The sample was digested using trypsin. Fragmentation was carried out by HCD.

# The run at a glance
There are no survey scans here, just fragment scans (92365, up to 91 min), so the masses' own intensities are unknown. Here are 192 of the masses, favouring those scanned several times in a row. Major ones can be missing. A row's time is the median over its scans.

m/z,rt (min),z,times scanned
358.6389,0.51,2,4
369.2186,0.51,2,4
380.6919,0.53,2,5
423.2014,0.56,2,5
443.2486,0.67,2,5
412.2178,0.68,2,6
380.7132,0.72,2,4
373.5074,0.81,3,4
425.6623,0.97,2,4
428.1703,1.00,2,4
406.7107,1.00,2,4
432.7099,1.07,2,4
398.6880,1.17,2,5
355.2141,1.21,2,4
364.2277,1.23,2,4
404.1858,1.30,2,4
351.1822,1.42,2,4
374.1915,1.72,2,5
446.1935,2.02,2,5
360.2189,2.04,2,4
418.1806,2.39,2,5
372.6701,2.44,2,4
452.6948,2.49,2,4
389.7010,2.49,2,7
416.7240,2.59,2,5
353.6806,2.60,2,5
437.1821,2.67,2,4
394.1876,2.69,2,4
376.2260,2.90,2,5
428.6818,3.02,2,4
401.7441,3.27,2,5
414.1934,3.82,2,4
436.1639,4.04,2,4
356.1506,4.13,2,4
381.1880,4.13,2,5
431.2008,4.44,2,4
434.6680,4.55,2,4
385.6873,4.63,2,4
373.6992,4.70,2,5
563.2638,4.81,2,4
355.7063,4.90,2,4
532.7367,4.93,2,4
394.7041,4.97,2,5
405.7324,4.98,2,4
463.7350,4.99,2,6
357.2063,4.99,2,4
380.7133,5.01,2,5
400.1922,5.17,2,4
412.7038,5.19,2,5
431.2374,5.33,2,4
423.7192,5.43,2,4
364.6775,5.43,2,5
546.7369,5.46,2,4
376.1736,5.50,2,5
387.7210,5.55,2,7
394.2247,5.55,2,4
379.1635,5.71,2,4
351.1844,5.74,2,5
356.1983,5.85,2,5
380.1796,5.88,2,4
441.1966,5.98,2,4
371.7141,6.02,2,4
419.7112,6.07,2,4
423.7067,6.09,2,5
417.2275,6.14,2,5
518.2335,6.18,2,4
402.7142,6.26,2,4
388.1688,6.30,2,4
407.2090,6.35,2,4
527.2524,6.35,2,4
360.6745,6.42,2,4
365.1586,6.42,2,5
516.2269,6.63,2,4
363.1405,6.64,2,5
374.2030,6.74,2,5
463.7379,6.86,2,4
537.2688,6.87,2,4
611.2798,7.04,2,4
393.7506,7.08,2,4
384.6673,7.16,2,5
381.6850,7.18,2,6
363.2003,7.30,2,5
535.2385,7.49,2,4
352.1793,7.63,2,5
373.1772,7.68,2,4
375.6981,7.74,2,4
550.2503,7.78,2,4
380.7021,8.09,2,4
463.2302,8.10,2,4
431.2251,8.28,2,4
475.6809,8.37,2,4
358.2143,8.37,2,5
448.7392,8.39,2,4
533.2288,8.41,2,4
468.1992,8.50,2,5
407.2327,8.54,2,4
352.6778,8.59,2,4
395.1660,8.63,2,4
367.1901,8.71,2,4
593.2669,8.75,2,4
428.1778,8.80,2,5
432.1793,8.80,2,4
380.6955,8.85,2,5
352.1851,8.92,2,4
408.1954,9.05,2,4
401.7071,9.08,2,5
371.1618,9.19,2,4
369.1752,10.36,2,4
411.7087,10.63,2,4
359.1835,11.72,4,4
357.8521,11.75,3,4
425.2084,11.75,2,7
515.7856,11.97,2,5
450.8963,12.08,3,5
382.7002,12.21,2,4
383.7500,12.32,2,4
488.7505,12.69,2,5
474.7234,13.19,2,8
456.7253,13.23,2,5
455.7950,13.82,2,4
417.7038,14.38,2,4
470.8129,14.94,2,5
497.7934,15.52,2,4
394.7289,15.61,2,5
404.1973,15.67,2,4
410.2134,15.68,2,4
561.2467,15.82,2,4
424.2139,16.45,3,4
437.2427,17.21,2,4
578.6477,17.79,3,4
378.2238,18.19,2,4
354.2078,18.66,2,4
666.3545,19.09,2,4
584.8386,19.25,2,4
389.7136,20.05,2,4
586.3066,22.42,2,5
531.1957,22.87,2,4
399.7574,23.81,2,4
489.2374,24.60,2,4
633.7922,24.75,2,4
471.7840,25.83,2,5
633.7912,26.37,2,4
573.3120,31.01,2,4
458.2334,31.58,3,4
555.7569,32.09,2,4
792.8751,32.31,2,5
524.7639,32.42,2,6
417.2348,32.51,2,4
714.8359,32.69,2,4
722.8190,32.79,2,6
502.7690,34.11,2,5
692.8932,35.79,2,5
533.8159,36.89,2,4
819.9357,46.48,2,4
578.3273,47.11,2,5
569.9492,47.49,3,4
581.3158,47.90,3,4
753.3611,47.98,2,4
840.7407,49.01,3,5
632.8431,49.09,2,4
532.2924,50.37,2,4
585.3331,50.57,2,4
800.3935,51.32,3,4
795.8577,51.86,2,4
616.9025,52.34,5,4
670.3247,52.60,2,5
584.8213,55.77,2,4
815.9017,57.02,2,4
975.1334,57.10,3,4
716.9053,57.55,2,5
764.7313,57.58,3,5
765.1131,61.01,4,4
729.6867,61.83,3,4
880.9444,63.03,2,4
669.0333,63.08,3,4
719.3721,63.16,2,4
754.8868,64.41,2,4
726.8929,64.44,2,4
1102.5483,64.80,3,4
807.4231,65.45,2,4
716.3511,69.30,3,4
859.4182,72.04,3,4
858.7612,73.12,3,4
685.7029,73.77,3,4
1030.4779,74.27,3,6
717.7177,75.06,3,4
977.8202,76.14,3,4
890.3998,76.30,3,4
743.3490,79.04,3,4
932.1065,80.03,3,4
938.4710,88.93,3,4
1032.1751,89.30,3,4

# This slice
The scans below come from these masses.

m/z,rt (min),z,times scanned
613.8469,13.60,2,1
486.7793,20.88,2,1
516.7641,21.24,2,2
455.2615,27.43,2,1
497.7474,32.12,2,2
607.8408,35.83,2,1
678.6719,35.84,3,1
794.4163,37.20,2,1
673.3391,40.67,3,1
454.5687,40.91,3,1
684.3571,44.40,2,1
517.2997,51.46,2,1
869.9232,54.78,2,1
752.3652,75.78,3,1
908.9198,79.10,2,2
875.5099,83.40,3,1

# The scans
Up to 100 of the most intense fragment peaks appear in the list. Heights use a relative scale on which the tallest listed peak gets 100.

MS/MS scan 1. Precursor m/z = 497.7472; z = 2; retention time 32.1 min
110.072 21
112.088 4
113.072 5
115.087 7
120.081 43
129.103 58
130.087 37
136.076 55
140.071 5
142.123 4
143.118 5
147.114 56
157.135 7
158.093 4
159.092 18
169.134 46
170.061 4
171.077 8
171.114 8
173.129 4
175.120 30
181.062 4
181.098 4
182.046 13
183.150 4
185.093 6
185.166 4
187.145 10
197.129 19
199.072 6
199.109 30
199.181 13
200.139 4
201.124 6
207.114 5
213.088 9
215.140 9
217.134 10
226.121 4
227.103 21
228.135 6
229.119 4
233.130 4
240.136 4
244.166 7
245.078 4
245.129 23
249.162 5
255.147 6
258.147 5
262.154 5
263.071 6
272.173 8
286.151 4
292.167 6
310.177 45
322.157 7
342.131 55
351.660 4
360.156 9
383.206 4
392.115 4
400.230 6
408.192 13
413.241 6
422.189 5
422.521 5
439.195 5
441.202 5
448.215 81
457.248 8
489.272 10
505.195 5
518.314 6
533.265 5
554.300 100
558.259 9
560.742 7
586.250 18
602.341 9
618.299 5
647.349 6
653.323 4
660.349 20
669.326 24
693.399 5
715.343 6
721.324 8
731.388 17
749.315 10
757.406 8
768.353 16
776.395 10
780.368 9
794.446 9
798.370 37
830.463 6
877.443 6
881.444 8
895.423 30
Putative IDs:
1. VPEDPFYK	very strong, 99%
Marked peaks: 120.081 Imm-F, 129.103 y1-H2O, 130.087 y1-NH3, 136.076 Imm-Y, 147.114 y1, 169.134 a2, 185.093 DP-CO internal, 197.129 b2, 199.109 PE-CO internal, 213.088 DP internal, 217.134 PF-CO internal, 227.103 PE internal, 245.078 ED internal, 245.129 PF internal, 292.167 y2-H2O, 310.177 y2, 342.131 PED internal, 360.156 DPF internal, 408.192 PFY internal, 441.202 b4, 448.215 y7^2, 457.248 y3, 554.300 y4, 586.250 PEDPF internal, 669.326 y5, 749.315 PEDPFY internal, 798.370 y6, 895.423 y7

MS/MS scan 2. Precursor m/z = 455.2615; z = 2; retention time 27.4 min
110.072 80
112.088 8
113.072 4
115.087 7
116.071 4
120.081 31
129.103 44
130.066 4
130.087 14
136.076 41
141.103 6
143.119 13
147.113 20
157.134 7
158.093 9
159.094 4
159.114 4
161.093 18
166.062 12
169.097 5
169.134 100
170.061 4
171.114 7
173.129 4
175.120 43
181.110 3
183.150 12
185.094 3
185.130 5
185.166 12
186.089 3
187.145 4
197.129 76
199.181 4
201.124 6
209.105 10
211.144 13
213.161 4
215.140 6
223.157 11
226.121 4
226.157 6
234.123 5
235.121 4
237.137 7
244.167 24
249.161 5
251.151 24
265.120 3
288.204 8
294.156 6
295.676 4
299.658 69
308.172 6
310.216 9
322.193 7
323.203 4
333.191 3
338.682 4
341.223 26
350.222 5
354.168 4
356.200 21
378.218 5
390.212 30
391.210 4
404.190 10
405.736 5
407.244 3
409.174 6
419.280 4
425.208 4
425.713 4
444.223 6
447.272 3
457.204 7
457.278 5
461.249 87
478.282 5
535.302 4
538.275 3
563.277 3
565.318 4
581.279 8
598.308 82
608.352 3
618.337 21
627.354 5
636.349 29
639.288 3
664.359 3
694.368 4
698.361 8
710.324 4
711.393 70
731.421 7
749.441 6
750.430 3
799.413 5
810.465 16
Putative IDs:
1. VHGLAGTLAA	strong, 85%
Marked peaks: 110.072 Imm-H, 161.093 y2, 237.137 b2, 294.156 b3, 405.736 y9^2, 407.244 b4, 478.282 b5, 535.302 b6, 608.352 a7, 618.337 b7-H2O, 636.349 b7, 731.421 b8-H2O, 749.441 b8, 810.465 y9

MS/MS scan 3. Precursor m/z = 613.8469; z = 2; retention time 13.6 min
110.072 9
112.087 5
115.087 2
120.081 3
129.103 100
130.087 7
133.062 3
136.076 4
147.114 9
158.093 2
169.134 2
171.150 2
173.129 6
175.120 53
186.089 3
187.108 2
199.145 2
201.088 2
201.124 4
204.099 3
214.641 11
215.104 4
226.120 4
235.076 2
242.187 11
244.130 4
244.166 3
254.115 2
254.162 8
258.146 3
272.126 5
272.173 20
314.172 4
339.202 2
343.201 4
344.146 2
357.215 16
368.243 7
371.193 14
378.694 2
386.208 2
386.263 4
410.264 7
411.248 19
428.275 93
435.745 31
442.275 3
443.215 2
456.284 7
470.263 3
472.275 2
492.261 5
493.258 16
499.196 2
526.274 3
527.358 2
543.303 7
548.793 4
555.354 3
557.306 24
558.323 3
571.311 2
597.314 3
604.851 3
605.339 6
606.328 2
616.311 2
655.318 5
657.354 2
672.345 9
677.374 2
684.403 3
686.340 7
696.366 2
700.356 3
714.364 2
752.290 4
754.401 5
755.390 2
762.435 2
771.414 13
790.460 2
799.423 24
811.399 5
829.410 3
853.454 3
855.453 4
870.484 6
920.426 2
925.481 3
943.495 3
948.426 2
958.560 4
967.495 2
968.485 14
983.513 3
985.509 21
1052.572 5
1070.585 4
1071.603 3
Putative IDs:
1. IKDVVEDPRR	very strong, 99%
Marked peaks: 112.087 Imm-R-NH3, 158.093 y1-NH3, 171.150 VV-CO internal, 175.120 y1, 187.108 DV-CO internal, 199.145 VV internal, 215.104 DV internal, 242.187 b2, 244.130 KD internal, 254.162 PR internal, 314.172 DVV internal, 339.202 b3-H2O, 343.201 KDV internal, 344.146 VED internal, 357.215 b3, 386.208 y6^2, 410.264 y3-H2O, 411.248 y3-NH3, 428.275 y3, 435.745 y7^2, 443.215 DVVE internal, 456.284 b4, 493.258 y8^2, 526.274 y4-NH3, 527.358 a5, 543.303 y4, 548.793 y9-NH3^2, 555.354 b5, 557.306 y9^2, 605.339 prec-NH3^2, 655.318 y5-NH3, 672.345 y5, 771.414 y6, 799.423 b7, 853.454 y7-NH3, 870.484 y7, 967.495 y8-H2O, 968.485 y8-NH3, 985.509 y8, 1052.572 b9

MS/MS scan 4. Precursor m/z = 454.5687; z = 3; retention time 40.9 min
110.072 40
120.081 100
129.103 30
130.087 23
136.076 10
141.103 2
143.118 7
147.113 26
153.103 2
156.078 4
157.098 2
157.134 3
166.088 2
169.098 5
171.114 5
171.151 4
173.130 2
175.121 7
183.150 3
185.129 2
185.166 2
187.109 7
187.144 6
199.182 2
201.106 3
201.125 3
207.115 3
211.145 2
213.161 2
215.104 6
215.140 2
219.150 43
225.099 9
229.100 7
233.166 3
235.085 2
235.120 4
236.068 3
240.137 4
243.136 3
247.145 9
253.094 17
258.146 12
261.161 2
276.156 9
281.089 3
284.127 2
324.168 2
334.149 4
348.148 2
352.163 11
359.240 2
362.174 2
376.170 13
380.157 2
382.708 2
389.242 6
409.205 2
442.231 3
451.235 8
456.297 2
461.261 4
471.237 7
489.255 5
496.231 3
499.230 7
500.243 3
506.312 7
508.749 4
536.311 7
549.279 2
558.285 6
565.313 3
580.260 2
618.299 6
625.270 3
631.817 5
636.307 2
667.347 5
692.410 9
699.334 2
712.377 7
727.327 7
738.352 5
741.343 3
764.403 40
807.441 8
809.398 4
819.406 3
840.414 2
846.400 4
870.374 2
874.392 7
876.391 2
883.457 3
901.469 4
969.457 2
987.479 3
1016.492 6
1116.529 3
Putative IDs:
1. VFVDHPMFLEK	very strong, 99%
Marked peaks: 110.072 Imm-H, 120.081 Imm-F, 129.103 y1-H2O, 130.087 y1-NH3, 147.113 y1, 201.106 PM-CO internal, 215.140 LE-CO internal, 219.150 a2, 225.099 DH-CO internal, 229.100 PM internal, 233.166 FL-CO internal, 235.120 HP internal, 243.136 LE internal, 247.145 b2, 253.094 DH internal, 258.146 y2-H2O, 261.161 FL internal, 276.156 y2, 352.163 VDH internal, 362.174 FVD internal, 376.170 PMF internal, 382.708 y6^2, 389.242 y3, 442.231 y7-H2O^2, 451.235 y7^2, 489.255 PMFL internal, 499.230 FVDH internal, 508.749 y8^2, 536.311 y4, 549.279 y9-H2O^2, 558.285 y9^2, 618.299 PMFLE internal, 631.817 y10^2, 667.347 y5, 764.403 y6, 883.457 y7-H2O, 901.469 y7, 1016.492 y8
Likely also present: VDSVFALR, 2+, precursor 453.76. Ions: 175.121 y1, 215.104 b2, 359.240 y3, 506.312 y4, 692.410 y6, 807.441 y7

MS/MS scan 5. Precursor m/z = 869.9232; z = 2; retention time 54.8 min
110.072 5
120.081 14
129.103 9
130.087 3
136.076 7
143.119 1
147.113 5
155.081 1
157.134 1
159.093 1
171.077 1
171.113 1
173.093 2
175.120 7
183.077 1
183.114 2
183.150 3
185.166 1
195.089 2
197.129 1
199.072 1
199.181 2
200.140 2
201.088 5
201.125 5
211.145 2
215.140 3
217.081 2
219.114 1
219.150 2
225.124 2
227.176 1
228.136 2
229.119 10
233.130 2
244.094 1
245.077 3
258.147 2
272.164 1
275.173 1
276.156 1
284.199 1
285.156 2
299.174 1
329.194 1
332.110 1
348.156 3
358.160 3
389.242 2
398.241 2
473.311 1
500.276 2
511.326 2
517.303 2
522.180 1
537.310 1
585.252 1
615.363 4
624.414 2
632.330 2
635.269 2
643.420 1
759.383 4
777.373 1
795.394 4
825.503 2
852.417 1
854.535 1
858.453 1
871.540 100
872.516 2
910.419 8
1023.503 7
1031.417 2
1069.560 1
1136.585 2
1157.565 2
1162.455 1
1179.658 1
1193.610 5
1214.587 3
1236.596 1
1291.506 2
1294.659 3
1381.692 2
Putative IDs:
1. LDESTGLIDYDQLEK	very strong, 99%
Marked peaks: 129.103 y1-H2O, 130.087 y1-NH3, 136.076 Imm-Y, 147.113 y1, 201.125 a2, 229.119 b2, 258.147 y2-H2O, 272.164 TGL internal, 276.156 y2, 284.199 GLI internal, 332.110 DES internal, 358.160 b3, 389.242 y3, 500.276 y4-NH3, 517.303 y4, 585.252 b6-H2O, 632.330 y5, 795.394 y6, 910.419 y7, 1023.503 y8, 1136.585 y9, 1193.610 y10, 1294.659 y11, 1381.692 y12

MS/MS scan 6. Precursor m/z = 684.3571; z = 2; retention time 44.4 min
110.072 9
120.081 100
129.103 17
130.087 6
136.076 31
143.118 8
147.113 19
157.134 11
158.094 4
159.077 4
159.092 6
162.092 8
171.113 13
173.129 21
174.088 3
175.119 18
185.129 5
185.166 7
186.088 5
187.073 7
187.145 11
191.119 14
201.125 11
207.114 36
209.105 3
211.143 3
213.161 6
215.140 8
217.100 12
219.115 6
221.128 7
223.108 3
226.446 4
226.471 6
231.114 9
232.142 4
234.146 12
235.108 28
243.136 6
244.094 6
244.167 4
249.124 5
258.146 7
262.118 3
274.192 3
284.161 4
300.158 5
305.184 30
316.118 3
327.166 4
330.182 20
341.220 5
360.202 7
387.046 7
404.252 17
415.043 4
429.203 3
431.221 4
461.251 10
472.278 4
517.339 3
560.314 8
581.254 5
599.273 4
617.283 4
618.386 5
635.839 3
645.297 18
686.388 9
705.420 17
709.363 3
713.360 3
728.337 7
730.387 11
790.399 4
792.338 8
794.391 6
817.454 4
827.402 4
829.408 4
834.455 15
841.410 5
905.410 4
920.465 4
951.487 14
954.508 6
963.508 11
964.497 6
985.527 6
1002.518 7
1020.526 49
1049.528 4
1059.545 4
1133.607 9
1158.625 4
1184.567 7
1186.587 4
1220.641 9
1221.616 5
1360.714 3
Putative IDs:
1. FSLGEESTLVASK	moderate, 75%
Marked peaks: 120.081 Imm-F, 129.103 y1-H2O, 130.087 y1-NH3, 143.118 LG-CO internal, 147.113 y1, 159.077 AS internal, 171.113 LG internal, 173.129 SL-CO internal, 185.166 LV-CO internal, 187.073 GE internal, 187.145 TL-CO internal, 201.125 SL internal, 207.114 a2, 213.161 LV internal, 215.140 TL internal, 217.100 b2-H2O, 234.146 y2, 235.108 b2, 258.146 SLG internal, 300.158 LGE internal, 305.184 y3, 316.118 GEE internal, 330.182 b3-H2O, 404.252 y4, 429.203 LGEE internal, 517.339 y5, 618.386 y6, 645.297 b6-H2O, 705.420 y7, 834.455 y8, 963.508 y9, 1002.518 y10-H2O, 1020.526 y10, 1133.607 y11, 1220.641 y12, 1221.616 b12

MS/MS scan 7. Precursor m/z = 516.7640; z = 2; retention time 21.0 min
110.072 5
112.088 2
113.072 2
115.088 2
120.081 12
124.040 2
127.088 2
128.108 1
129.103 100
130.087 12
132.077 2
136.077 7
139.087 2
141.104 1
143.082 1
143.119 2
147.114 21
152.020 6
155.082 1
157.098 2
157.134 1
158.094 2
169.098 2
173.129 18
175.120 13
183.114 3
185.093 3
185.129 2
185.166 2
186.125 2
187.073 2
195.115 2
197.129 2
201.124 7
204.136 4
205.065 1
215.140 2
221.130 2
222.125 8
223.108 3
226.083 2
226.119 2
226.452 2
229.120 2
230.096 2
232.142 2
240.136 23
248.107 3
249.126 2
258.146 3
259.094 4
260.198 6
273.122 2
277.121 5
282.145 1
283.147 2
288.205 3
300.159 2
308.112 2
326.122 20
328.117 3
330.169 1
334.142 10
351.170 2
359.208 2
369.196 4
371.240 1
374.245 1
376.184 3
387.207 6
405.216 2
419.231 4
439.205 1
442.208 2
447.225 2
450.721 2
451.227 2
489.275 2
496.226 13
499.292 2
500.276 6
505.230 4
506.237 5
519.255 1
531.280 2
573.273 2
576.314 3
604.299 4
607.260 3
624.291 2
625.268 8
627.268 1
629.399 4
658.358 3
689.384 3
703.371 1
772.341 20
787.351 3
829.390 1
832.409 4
Putative IDs:
1. SIEVVEGDGK	very strong, 99%
Marked peaks: 129.103 y1-H2O, 130.087 y1-NH3, 147.114 y1, 173.129 a2, 183.114 b2-H2O, 186.125 y2-H2O, 201.124 b2, 204.136 y2, 330.169 b3, 376.184 y4, 505.230 y5, 604.299 y6, 703.371 y7, 829.390 b8, 832.409 y8

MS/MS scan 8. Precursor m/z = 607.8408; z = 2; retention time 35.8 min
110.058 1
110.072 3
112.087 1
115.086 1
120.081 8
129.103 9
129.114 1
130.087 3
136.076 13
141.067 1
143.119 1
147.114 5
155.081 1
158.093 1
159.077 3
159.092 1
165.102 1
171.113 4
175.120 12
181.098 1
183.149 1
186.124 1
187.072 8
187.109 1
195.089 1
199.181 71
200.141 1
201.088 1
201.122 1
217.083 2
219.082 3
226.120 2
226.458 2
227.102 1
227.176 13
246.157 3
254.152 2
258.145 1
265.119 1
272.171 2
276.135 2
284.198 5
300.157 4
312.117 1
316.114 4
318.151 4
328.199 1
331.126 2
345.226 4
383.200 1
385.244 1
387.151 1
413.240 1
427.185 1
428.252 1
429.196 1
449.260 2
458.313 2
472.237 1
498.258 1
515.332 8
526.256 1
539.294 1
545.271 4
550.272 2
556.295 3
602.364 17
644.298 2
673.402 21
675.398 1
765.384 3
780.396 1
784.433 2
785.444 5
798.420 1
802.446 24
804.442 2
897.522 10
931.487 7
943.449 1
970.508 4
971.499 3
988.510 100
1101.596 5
Putative IDs:
1. LIGEEASGIVAR	very strong, 99%
Marked peaks: 112.087 Imm-R-NH3, 129.114 Imm-R, 141.067 AS-H2O internal, 143.119 IG-CO internal, 158.093 y1-NH3, 159.077 AS internal, 171.113 IG internal, 175.120 y1, 187.072 GE internal, 199.181 a2, 201.088 EA internal, 227.176 b2, 246.157 y2, 258.145 SGI internal, 284.198 b3, 300.157 IGE internal, 316.114 GEE internal, 328.199 y3-NH3, 345.226 y3, 385.244 a4, 387.151 GEEA internal, 413.240 b4, 458.313 y4, 515.332 y5, 602.364 y6, 673.402 y7, 784.433 y8-H2O, 802.446 y8, 931.487 y9, 970.508 y10-H2O, 988.510 y10, 1101.596 y11

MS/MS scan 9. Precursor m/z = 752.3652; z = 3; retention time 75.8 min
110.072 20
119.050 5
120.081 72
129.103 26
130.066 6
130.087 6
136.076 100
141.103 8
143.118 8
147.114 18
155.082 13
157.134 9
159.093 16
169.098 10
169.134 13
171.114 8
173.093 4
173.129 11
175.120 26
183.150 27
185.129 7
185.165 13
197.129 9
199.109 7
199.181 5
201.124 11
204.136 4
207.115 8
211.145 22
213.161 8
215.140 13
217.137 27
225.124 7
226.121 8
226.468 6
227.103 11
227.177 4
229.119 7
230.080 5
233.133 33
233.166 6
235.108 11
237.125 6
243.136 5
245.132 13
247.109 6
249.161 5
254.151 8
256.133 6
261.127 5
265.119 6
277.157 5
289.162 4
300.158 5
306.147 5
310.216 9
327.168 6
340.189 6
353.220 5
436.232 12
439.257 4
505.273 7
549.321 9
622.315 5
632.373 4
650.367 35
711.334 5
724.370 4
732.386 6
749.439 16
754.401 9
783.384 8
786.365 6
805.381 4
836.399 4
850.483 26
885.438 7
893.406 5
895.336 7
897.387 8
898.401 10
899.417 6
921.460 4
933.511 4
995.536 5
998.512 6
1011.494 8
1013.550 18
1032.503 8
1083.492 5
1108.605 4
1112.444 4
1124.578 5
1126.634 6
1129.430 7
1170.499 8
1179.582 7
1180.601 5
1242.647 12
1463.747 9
Putative IDs:
1. MLYEDNEYALYTVTLFNR	strong, 90%
Marked peaks: 120.081 Imm-F, 136.076 Imm-Y, 175.120 y1, 217.137 a2, 245.132 b2, 289.162 y2, 436.232 y3, 549.321 y4, 650.367 y5, 749.439 y6, 850.483 y7, 895.336 b7, 995.536 y8-H2O, 1013.550 y8, 1108.605 y9-H2O, 1112.444 b9-NH3, 1126.634 y9

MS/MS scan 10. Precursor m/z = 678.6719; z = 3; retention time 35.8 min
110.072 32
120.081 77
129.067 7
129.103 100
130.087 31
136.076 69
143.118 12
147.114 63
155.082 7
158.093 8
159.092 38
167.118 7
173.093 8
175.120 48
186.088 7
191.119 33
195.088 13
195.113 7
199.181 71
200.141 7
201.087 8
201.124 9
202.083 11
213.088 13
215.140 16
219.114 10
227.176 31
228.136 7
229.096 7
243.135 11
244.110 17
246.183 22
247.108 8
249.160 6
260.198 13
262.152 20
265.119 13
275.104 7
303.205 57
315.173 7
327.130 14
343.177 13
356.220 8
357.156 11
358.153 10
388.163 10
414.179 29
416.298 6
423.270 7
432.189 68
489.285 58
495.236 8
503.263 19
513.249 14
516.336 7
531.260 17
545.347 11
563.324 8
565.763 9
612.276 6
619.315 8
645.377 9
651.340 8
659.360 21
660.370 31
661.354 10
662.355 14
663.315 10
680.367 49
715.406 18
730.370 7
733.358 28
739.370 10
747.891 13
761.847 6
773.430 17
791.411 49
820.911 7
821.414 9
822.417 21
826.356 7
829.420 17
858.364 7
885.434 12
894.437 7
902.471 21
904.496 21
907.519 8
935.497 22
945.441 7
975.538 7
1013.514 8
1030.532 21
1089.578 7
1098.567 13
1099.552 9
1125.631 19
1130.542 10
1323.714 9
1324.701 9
Putative IDs:
1. KTM[Oxidation]EINPDNGIMEELRK	strong, 90%
Marked peaks: 129.103 y1-H2O, 130.087 y1-NH3, 147.114 y1, 200.141 y3-NH3^2, 416.298 y3, 545.347 y4, 619.315 b5, 651.340 y11^2, 733.358 b6, 820.911 y14-NH3^2, 821.414 y14-NH3^2 isotope, 829.420 y14^2, 945.441 b8, 975.538 y8, 1089.578 y9
Likely also present: RPDGEGPLIYLK, 2+, precursor 679.38. Ions: 260.198 y2, 612.276 b6, 822.417 b8, 935.497 b9, 1098.567 b10

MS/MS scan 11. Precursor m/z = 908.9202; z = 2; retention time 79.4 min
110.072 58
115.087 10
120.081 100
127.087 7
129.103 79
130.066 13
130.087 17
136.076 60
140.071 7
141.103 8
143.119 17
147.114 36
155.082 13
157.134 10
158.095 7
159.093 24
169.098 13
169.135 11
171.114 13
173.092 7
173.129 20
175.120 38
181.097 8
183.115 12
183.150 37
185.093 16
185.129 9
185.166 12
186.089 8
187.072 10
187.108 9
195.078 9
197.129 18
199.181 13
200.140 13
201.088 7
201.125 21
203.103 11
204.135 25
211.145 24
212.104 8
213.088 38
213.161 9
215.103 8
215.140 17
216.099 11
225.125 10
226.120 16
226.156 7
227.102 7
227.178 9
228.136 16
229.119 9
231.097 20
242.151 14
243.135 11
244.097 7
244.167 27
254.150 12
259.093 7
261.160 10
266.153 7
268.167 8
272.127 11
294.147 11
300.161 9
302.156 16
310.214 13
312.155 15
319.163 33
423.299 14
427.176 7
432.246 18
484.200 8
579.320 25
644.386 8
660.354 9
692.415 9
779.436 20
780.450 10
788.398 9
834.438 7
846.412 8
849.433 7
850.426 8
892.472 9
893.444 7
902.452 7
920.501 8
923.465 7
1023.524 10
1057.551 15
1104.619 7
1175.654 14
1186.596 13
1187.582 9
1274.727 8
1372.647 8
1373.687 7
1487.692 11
Putative IDs:
1. ETVDGEEFMSLFIDGK	very strong, 99%
Marked peaks: 120.081 Imm-F, 129.103 y1-H2O, 130.087 y1-NH3, 147.114 y1, 187.108 y2-NH3, 203.103 a2, 204.135 y2, 213.088 b2-H2O, 231.097 b2, 272.127 VDG internal, 312.155 b3-H2O, 319.163 y3, 427.176 b4-H2O, 432.246 y4, 484.200 b5-H2O, 579.320 y5, 692.415 y6, 779.436 y7, 892.472 y8-H2O, 893.444 y8-NH3, 1057.551 y9, 1186.596 y10, 1372.647 y12, 1487.692 y13

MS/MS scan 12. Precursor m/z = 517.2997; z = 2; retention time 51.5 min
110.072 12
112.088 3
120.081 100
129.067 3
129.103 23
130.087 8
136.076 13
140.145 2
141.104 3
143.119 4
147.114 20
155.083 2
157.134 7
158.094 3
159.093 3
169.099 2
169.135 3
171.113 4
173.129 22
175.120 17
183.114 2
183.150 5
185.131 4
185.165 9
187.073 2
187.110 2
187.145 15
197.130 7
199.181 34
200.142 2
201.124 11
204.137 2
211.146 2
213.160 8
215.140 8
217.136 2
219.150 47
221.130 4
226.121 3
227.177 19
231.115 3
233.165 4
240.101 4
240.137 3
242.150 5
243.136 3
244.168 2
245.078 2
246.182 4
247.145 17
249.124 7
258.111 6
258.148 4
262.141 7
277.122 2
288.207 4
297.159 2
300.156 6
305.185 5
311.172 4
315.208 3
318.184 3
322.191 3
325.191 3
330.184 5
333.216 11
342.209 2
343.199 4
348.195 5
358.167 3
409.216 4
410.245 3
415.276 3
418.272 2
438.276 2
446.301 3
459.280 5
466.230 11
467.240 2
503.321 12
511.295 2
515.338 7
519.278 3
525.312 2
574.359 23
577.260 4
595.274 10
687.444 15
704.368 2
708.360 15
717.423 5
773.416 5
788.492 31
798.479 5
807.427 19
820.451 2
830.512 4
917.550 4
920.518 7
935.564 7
Putative IDs:
1. ILVLEGFDK	very strong, 99%
Marked peaks: 120.081 Imm-F, 129.103 y1-H2O, 130.087 y1-NH3, 147.114 y1, 199.181 a2, 227.177 b2, 262.141 y2, 300.156 LEG internal, 466.230 y4, 577.260 y5-H2O, 595.274 y5, 708.360 y6, 807.427 y7, 920.518 y8
Likely also present: VFTLAGLSVK, 2+, precursor 517.82. Ions: 246.182 y2, 247.145 b2, 333.216 y3, 348.195 b3, 446.301 y4, 503.321 y5, 574.359 y6, 687.444 y7, 788.492 y8, 935.564 y9

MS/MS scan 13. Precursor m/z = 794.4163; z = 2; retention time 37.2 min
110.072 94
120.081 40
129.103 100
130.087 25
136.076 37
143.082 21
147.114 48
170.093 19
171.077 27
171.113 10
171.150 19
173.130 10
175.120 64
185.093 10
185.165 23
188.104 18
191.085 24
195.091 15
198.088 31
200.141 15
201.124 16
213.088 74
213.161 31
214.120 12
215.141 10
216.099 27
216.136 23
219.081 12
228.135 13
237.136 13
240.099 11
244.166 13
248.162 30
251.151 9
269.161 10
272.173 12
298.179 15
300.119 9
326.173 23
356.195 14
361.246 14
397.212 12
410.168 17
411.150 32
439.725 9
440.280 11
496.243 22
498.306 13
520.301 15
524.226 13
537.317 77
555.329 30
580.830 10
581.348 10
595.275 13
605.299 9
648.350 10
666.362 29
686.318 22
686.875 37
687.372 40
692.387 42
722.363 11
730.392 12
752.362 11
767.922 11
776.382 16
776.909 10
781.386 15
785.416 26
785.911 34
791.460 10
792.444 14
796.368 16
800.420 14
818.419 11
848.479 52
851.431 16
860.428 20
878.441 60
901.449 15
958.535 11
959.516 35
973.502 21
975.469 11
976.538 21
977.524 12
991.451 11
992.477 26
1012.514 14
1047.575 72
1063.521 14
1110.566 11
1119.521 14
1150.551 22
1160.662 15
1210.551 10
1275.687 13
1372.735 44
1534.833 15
Putative IDs:
1. QSPDIAQGVHGHLTK	very strong, 99%
Marked peaks: 110.072 Imm-H, 129.103 y1-H2O, 130.087 y1-NH3, 147.114 y1, 185.093 SP internal, 188.104 a2, 198.088 b2-H2O, 213.088 PD internal, 215.141 LT internal, 216.099 b2, 237.136 VH internal, 248.162 y2, 251.151 HL internal, 300.119 SPD internal, 326.173 PDI internal, 356.195 AQGV internal, 361.246 y3, 397.212 PDIA internal, 410.168 b4-H2O, 411.150 b4-NH3, 498.306 y4, 537.317 y5-H2O, 555.329 y5, 580.830 y11^2, 595.275 b6-NH3, 605.299 b12-H2O^2, 686.875 y13^2, 687.372 y13^2 isotope, 692.387 y6, 730.392 y14^2, 785.416 prec-H2O^2, 785.911 prec-NH3^2, 791.460 y7, 848.479 y8, 878.441 b9-H2O, 958.535 y9-H2O, 959.516 y9-NH3, 976.538 y9, 1047.575 y10, 1160.662 y11, 1275.687 y12, 1372.735 y13

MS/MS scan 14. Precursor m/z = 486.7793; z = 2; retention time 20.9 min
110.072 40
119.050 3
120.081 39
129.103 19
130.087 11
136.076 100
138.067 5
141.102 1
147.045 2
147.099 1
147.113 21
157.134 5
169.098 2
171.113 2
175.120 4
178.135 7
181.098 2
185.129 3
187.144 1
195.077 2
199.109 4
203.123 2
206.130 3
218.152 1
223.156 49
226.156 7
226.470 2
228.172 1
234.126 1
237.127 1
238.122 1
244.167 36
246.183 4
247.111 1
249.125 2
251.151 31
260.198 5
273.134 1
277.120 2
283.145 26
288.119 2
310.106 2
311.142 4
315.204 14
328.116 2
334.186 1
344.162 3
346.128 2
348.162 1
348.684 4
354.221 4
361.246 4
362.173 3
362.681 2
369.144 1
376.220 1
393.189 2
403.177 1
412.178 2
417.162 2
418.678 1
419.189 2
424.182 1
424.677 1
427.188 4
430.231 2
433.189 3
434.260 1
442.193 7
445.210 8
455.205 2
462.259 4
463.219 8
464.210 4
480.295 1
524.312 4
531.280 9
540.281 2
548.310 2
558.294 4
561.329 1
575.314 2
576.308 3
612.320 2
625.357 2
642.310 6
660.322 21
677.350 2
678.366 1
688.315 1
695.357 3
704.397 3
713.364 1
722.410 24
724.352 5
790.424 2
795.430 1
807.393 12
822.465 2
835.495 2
Putative IDs:
1. HLPTYTLK	very strong, 99%
Marked peaks: 110.072 Imm-H, 129.103 y1-H2O, 130.087 y1-NH3, 136.076 Imm-Y, 147.113 y1, 171.113 PT-CO internal, 181.098 PT-H2O internal, 199.109 PT internal, 223.156 a2, 251.151 b2, 260.198 y2, 344.162 PTY-H2O internal, 361.246 y3, 362.173 PTY internal, 463.219 PTYT internal, 524.312 y4, 576.308 PTYTL internal, 612.320 b5, 625.357 y5, 695.357 b6-H2O, 704.397 y6-H2O, 713.364 b6, 722.410 y6, 835.495 y7
Likely also present: YFETDAPK, 2+, precursor 485.73. Ions: 244.167 y2, 311.142 b2, 315.204 y3, 430.231 y4, 531.280 y5, 660.322 y6, 807.393 y7

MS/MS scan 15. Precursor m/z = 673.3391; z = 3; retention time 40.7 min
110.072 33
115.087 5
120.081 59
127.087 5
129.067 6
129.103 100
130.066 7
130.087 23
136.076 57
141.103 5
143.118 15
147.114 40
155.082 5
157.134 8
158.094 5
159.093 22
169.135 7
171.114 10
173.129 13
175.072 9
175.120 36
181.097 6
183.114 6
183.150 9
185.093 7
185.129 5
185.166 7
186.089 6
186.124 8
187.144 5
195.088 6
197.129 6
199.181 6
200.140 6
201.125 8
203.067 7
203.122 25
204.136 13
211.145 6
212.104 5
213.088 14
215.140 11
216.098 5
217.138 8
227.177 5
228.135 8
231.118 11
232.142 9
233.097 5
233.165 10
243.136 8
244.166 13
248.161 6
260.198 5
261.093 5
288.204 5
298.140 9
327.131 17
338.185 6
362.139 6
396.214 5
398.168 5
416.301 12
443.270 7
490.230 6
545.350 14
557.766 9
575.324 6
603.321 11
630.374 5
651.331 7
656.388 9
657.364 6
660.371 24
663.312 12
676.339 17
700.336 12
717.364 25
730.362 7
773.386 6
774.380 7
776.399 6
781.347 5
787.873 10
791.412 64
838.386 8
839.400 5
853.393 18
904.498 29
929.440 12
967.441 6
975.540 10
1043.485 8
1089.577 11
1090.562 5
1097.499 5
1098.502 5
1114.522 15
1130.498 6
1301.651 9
Compared with scan 10, the neutral mass is about 16.00 Da lighter. Recurring here: scan 10's y1, y3, y4, y8, y9 and y11^2. Moved by the same mass: scan 10's b5 to 603.321, b6 to 717.364, b8 to 929.440.
Putative IDs:
1. KTMEINPDNGIMEELRK	very strong, 99%
Marked peaks: 129.103 y1-H2O, 130.087 y1-NH3, 147.114 y1, 181.097 b3^2, 200.140 y3-NH3^2, 416.301 y3, 490.230 b4, 545.350 y4, 575.324 a5, 603.321 b5, 651.331 y11^2, 657.364 y5-NH3, 700.336 b6-NH3, 717.364 b6, 929.440 b8, 975.540 y8, 1043.485 b9, 1089.577 y9, 1301.651 y11

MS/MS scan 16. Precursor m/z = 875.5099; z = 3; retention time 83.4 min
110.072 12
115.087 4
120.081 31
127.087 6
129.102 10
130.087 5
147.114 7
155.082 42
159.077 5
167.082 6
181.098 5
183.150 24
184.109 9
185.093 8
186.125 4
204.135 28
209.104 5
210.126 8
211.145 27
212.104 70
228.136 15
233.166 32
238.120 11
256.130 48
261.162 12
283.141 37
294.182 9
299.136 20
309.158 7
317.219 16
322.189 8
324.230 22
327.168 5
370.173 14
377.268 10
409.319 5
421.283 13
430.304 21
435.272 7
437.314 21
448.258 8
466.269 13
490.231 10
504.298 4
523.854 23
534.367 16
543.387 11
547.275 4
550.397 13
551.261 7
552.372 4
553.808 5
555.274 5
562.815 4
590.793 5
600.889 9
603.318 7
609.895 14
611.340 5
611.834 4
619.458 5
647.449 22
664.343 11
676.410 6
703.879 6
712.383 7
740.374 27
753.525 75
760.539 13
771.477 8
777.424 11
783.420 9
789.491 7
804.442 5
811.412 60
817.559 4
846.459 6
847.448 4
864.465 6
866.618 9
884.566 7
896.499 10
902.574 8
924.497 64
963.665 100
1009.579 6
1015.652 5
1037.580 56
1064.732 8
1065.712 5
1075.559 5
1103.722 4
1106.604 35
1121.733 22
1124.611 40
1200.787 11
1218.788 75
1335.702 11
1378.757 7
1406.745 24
Putative IDs:
1. FINDLHALISPNAPGTPLPLILLGK	very strong, 99%
Marked peaks: 110.072 Imm-H, 120.081 Imm-F, 127.087 PG-CO internal, 129.102 y1-H2O, 130.087 y1-NH3, 147.114 y1, 155.082 PG internal, 159.077 GT internal, 167.082 SP-H2O internal, 183.150 PL-CO internal, 184.109 PN-CO internal, 185.093 SP internal, 186.125 y2-H2O, 204.135 y2, 209.104 HA internal, 211.145 PL internal, 212.104 PN internal, 228.136 IN internal, 233.166 a2, 238.120 PGT-H2O internal, 256.130 PGT internal, 261.162 b2, 283.141 PNA internal, 299.136 SPN internal, 317.219 y3, 322.189 LHA internal, 324.230 LPL internal, 327.168 APGT internal, 370.173 SPNA internal, 377.268 y7^2, 421.283 PLPL internal, 430.304 y4, 435.272 LHAL internal, 437.314 LPLI internal, 466.269 PGTPL internal, 490.231 b4, 523.854 y10-H2O^2, 534.367 PLPLI internal, 543.387 y5, 550.397 PLILL internal, 553.808 b10-H2O^2, 562.815 b10^2, 600.889 y12-H2O^2, 603.318 b5, 609.895 y12^2, 611.340 b11^2, 647.449 PLPLIL internal, 703.879 b13^2, 712.383 a6, 740.374 b6, 753.525 y7, 783.420 a7, 811.412 b7, 866.618 y8, 896.499 a8, 924.497 b8, 963.665 y9, 1009.579 a9, 1037.580 b9, 1103.722 y11-H2O, 1106.604 b10-H2O, 1121.733 y11, 1124.611 b10, 1200.787 y12-H2O, 1218.788 y12, 1335.702 b12, 1378.757 a13, 1406.745 b13

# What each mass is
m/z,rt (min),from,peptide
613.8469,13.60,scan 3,IKDVVEDPRR
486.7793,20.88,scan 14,HLPTYTLK
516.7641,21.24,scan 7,SIEVVEGDGK
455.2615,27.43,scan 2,VHGLAGTLAA
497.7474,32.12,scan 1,VPEDPFYK
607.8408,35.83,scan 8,LIGEEASGIVAR
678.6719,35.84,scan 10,KTM[Oxidation]EINPDNGIMEELRK
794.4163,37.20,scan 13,QSPDIAQGVHGHLTK
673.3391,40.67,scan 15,KTMEINPDNGIMEELRK
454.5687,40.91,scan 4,VFVDHPMFLEK
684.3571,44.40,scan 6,FSLGEESTLVASK (uncertain)
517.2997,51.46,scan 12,ILVLEGFDK
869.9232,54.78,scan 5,LDESTGLIDYDQLEK
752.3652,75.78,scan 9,MLYEDNEYALYTVTLFNR
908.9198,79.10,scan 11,ETVDGEEFMSLFIDGK
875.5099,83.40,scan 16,FINDLHALISPNAPGTPLPLILLGK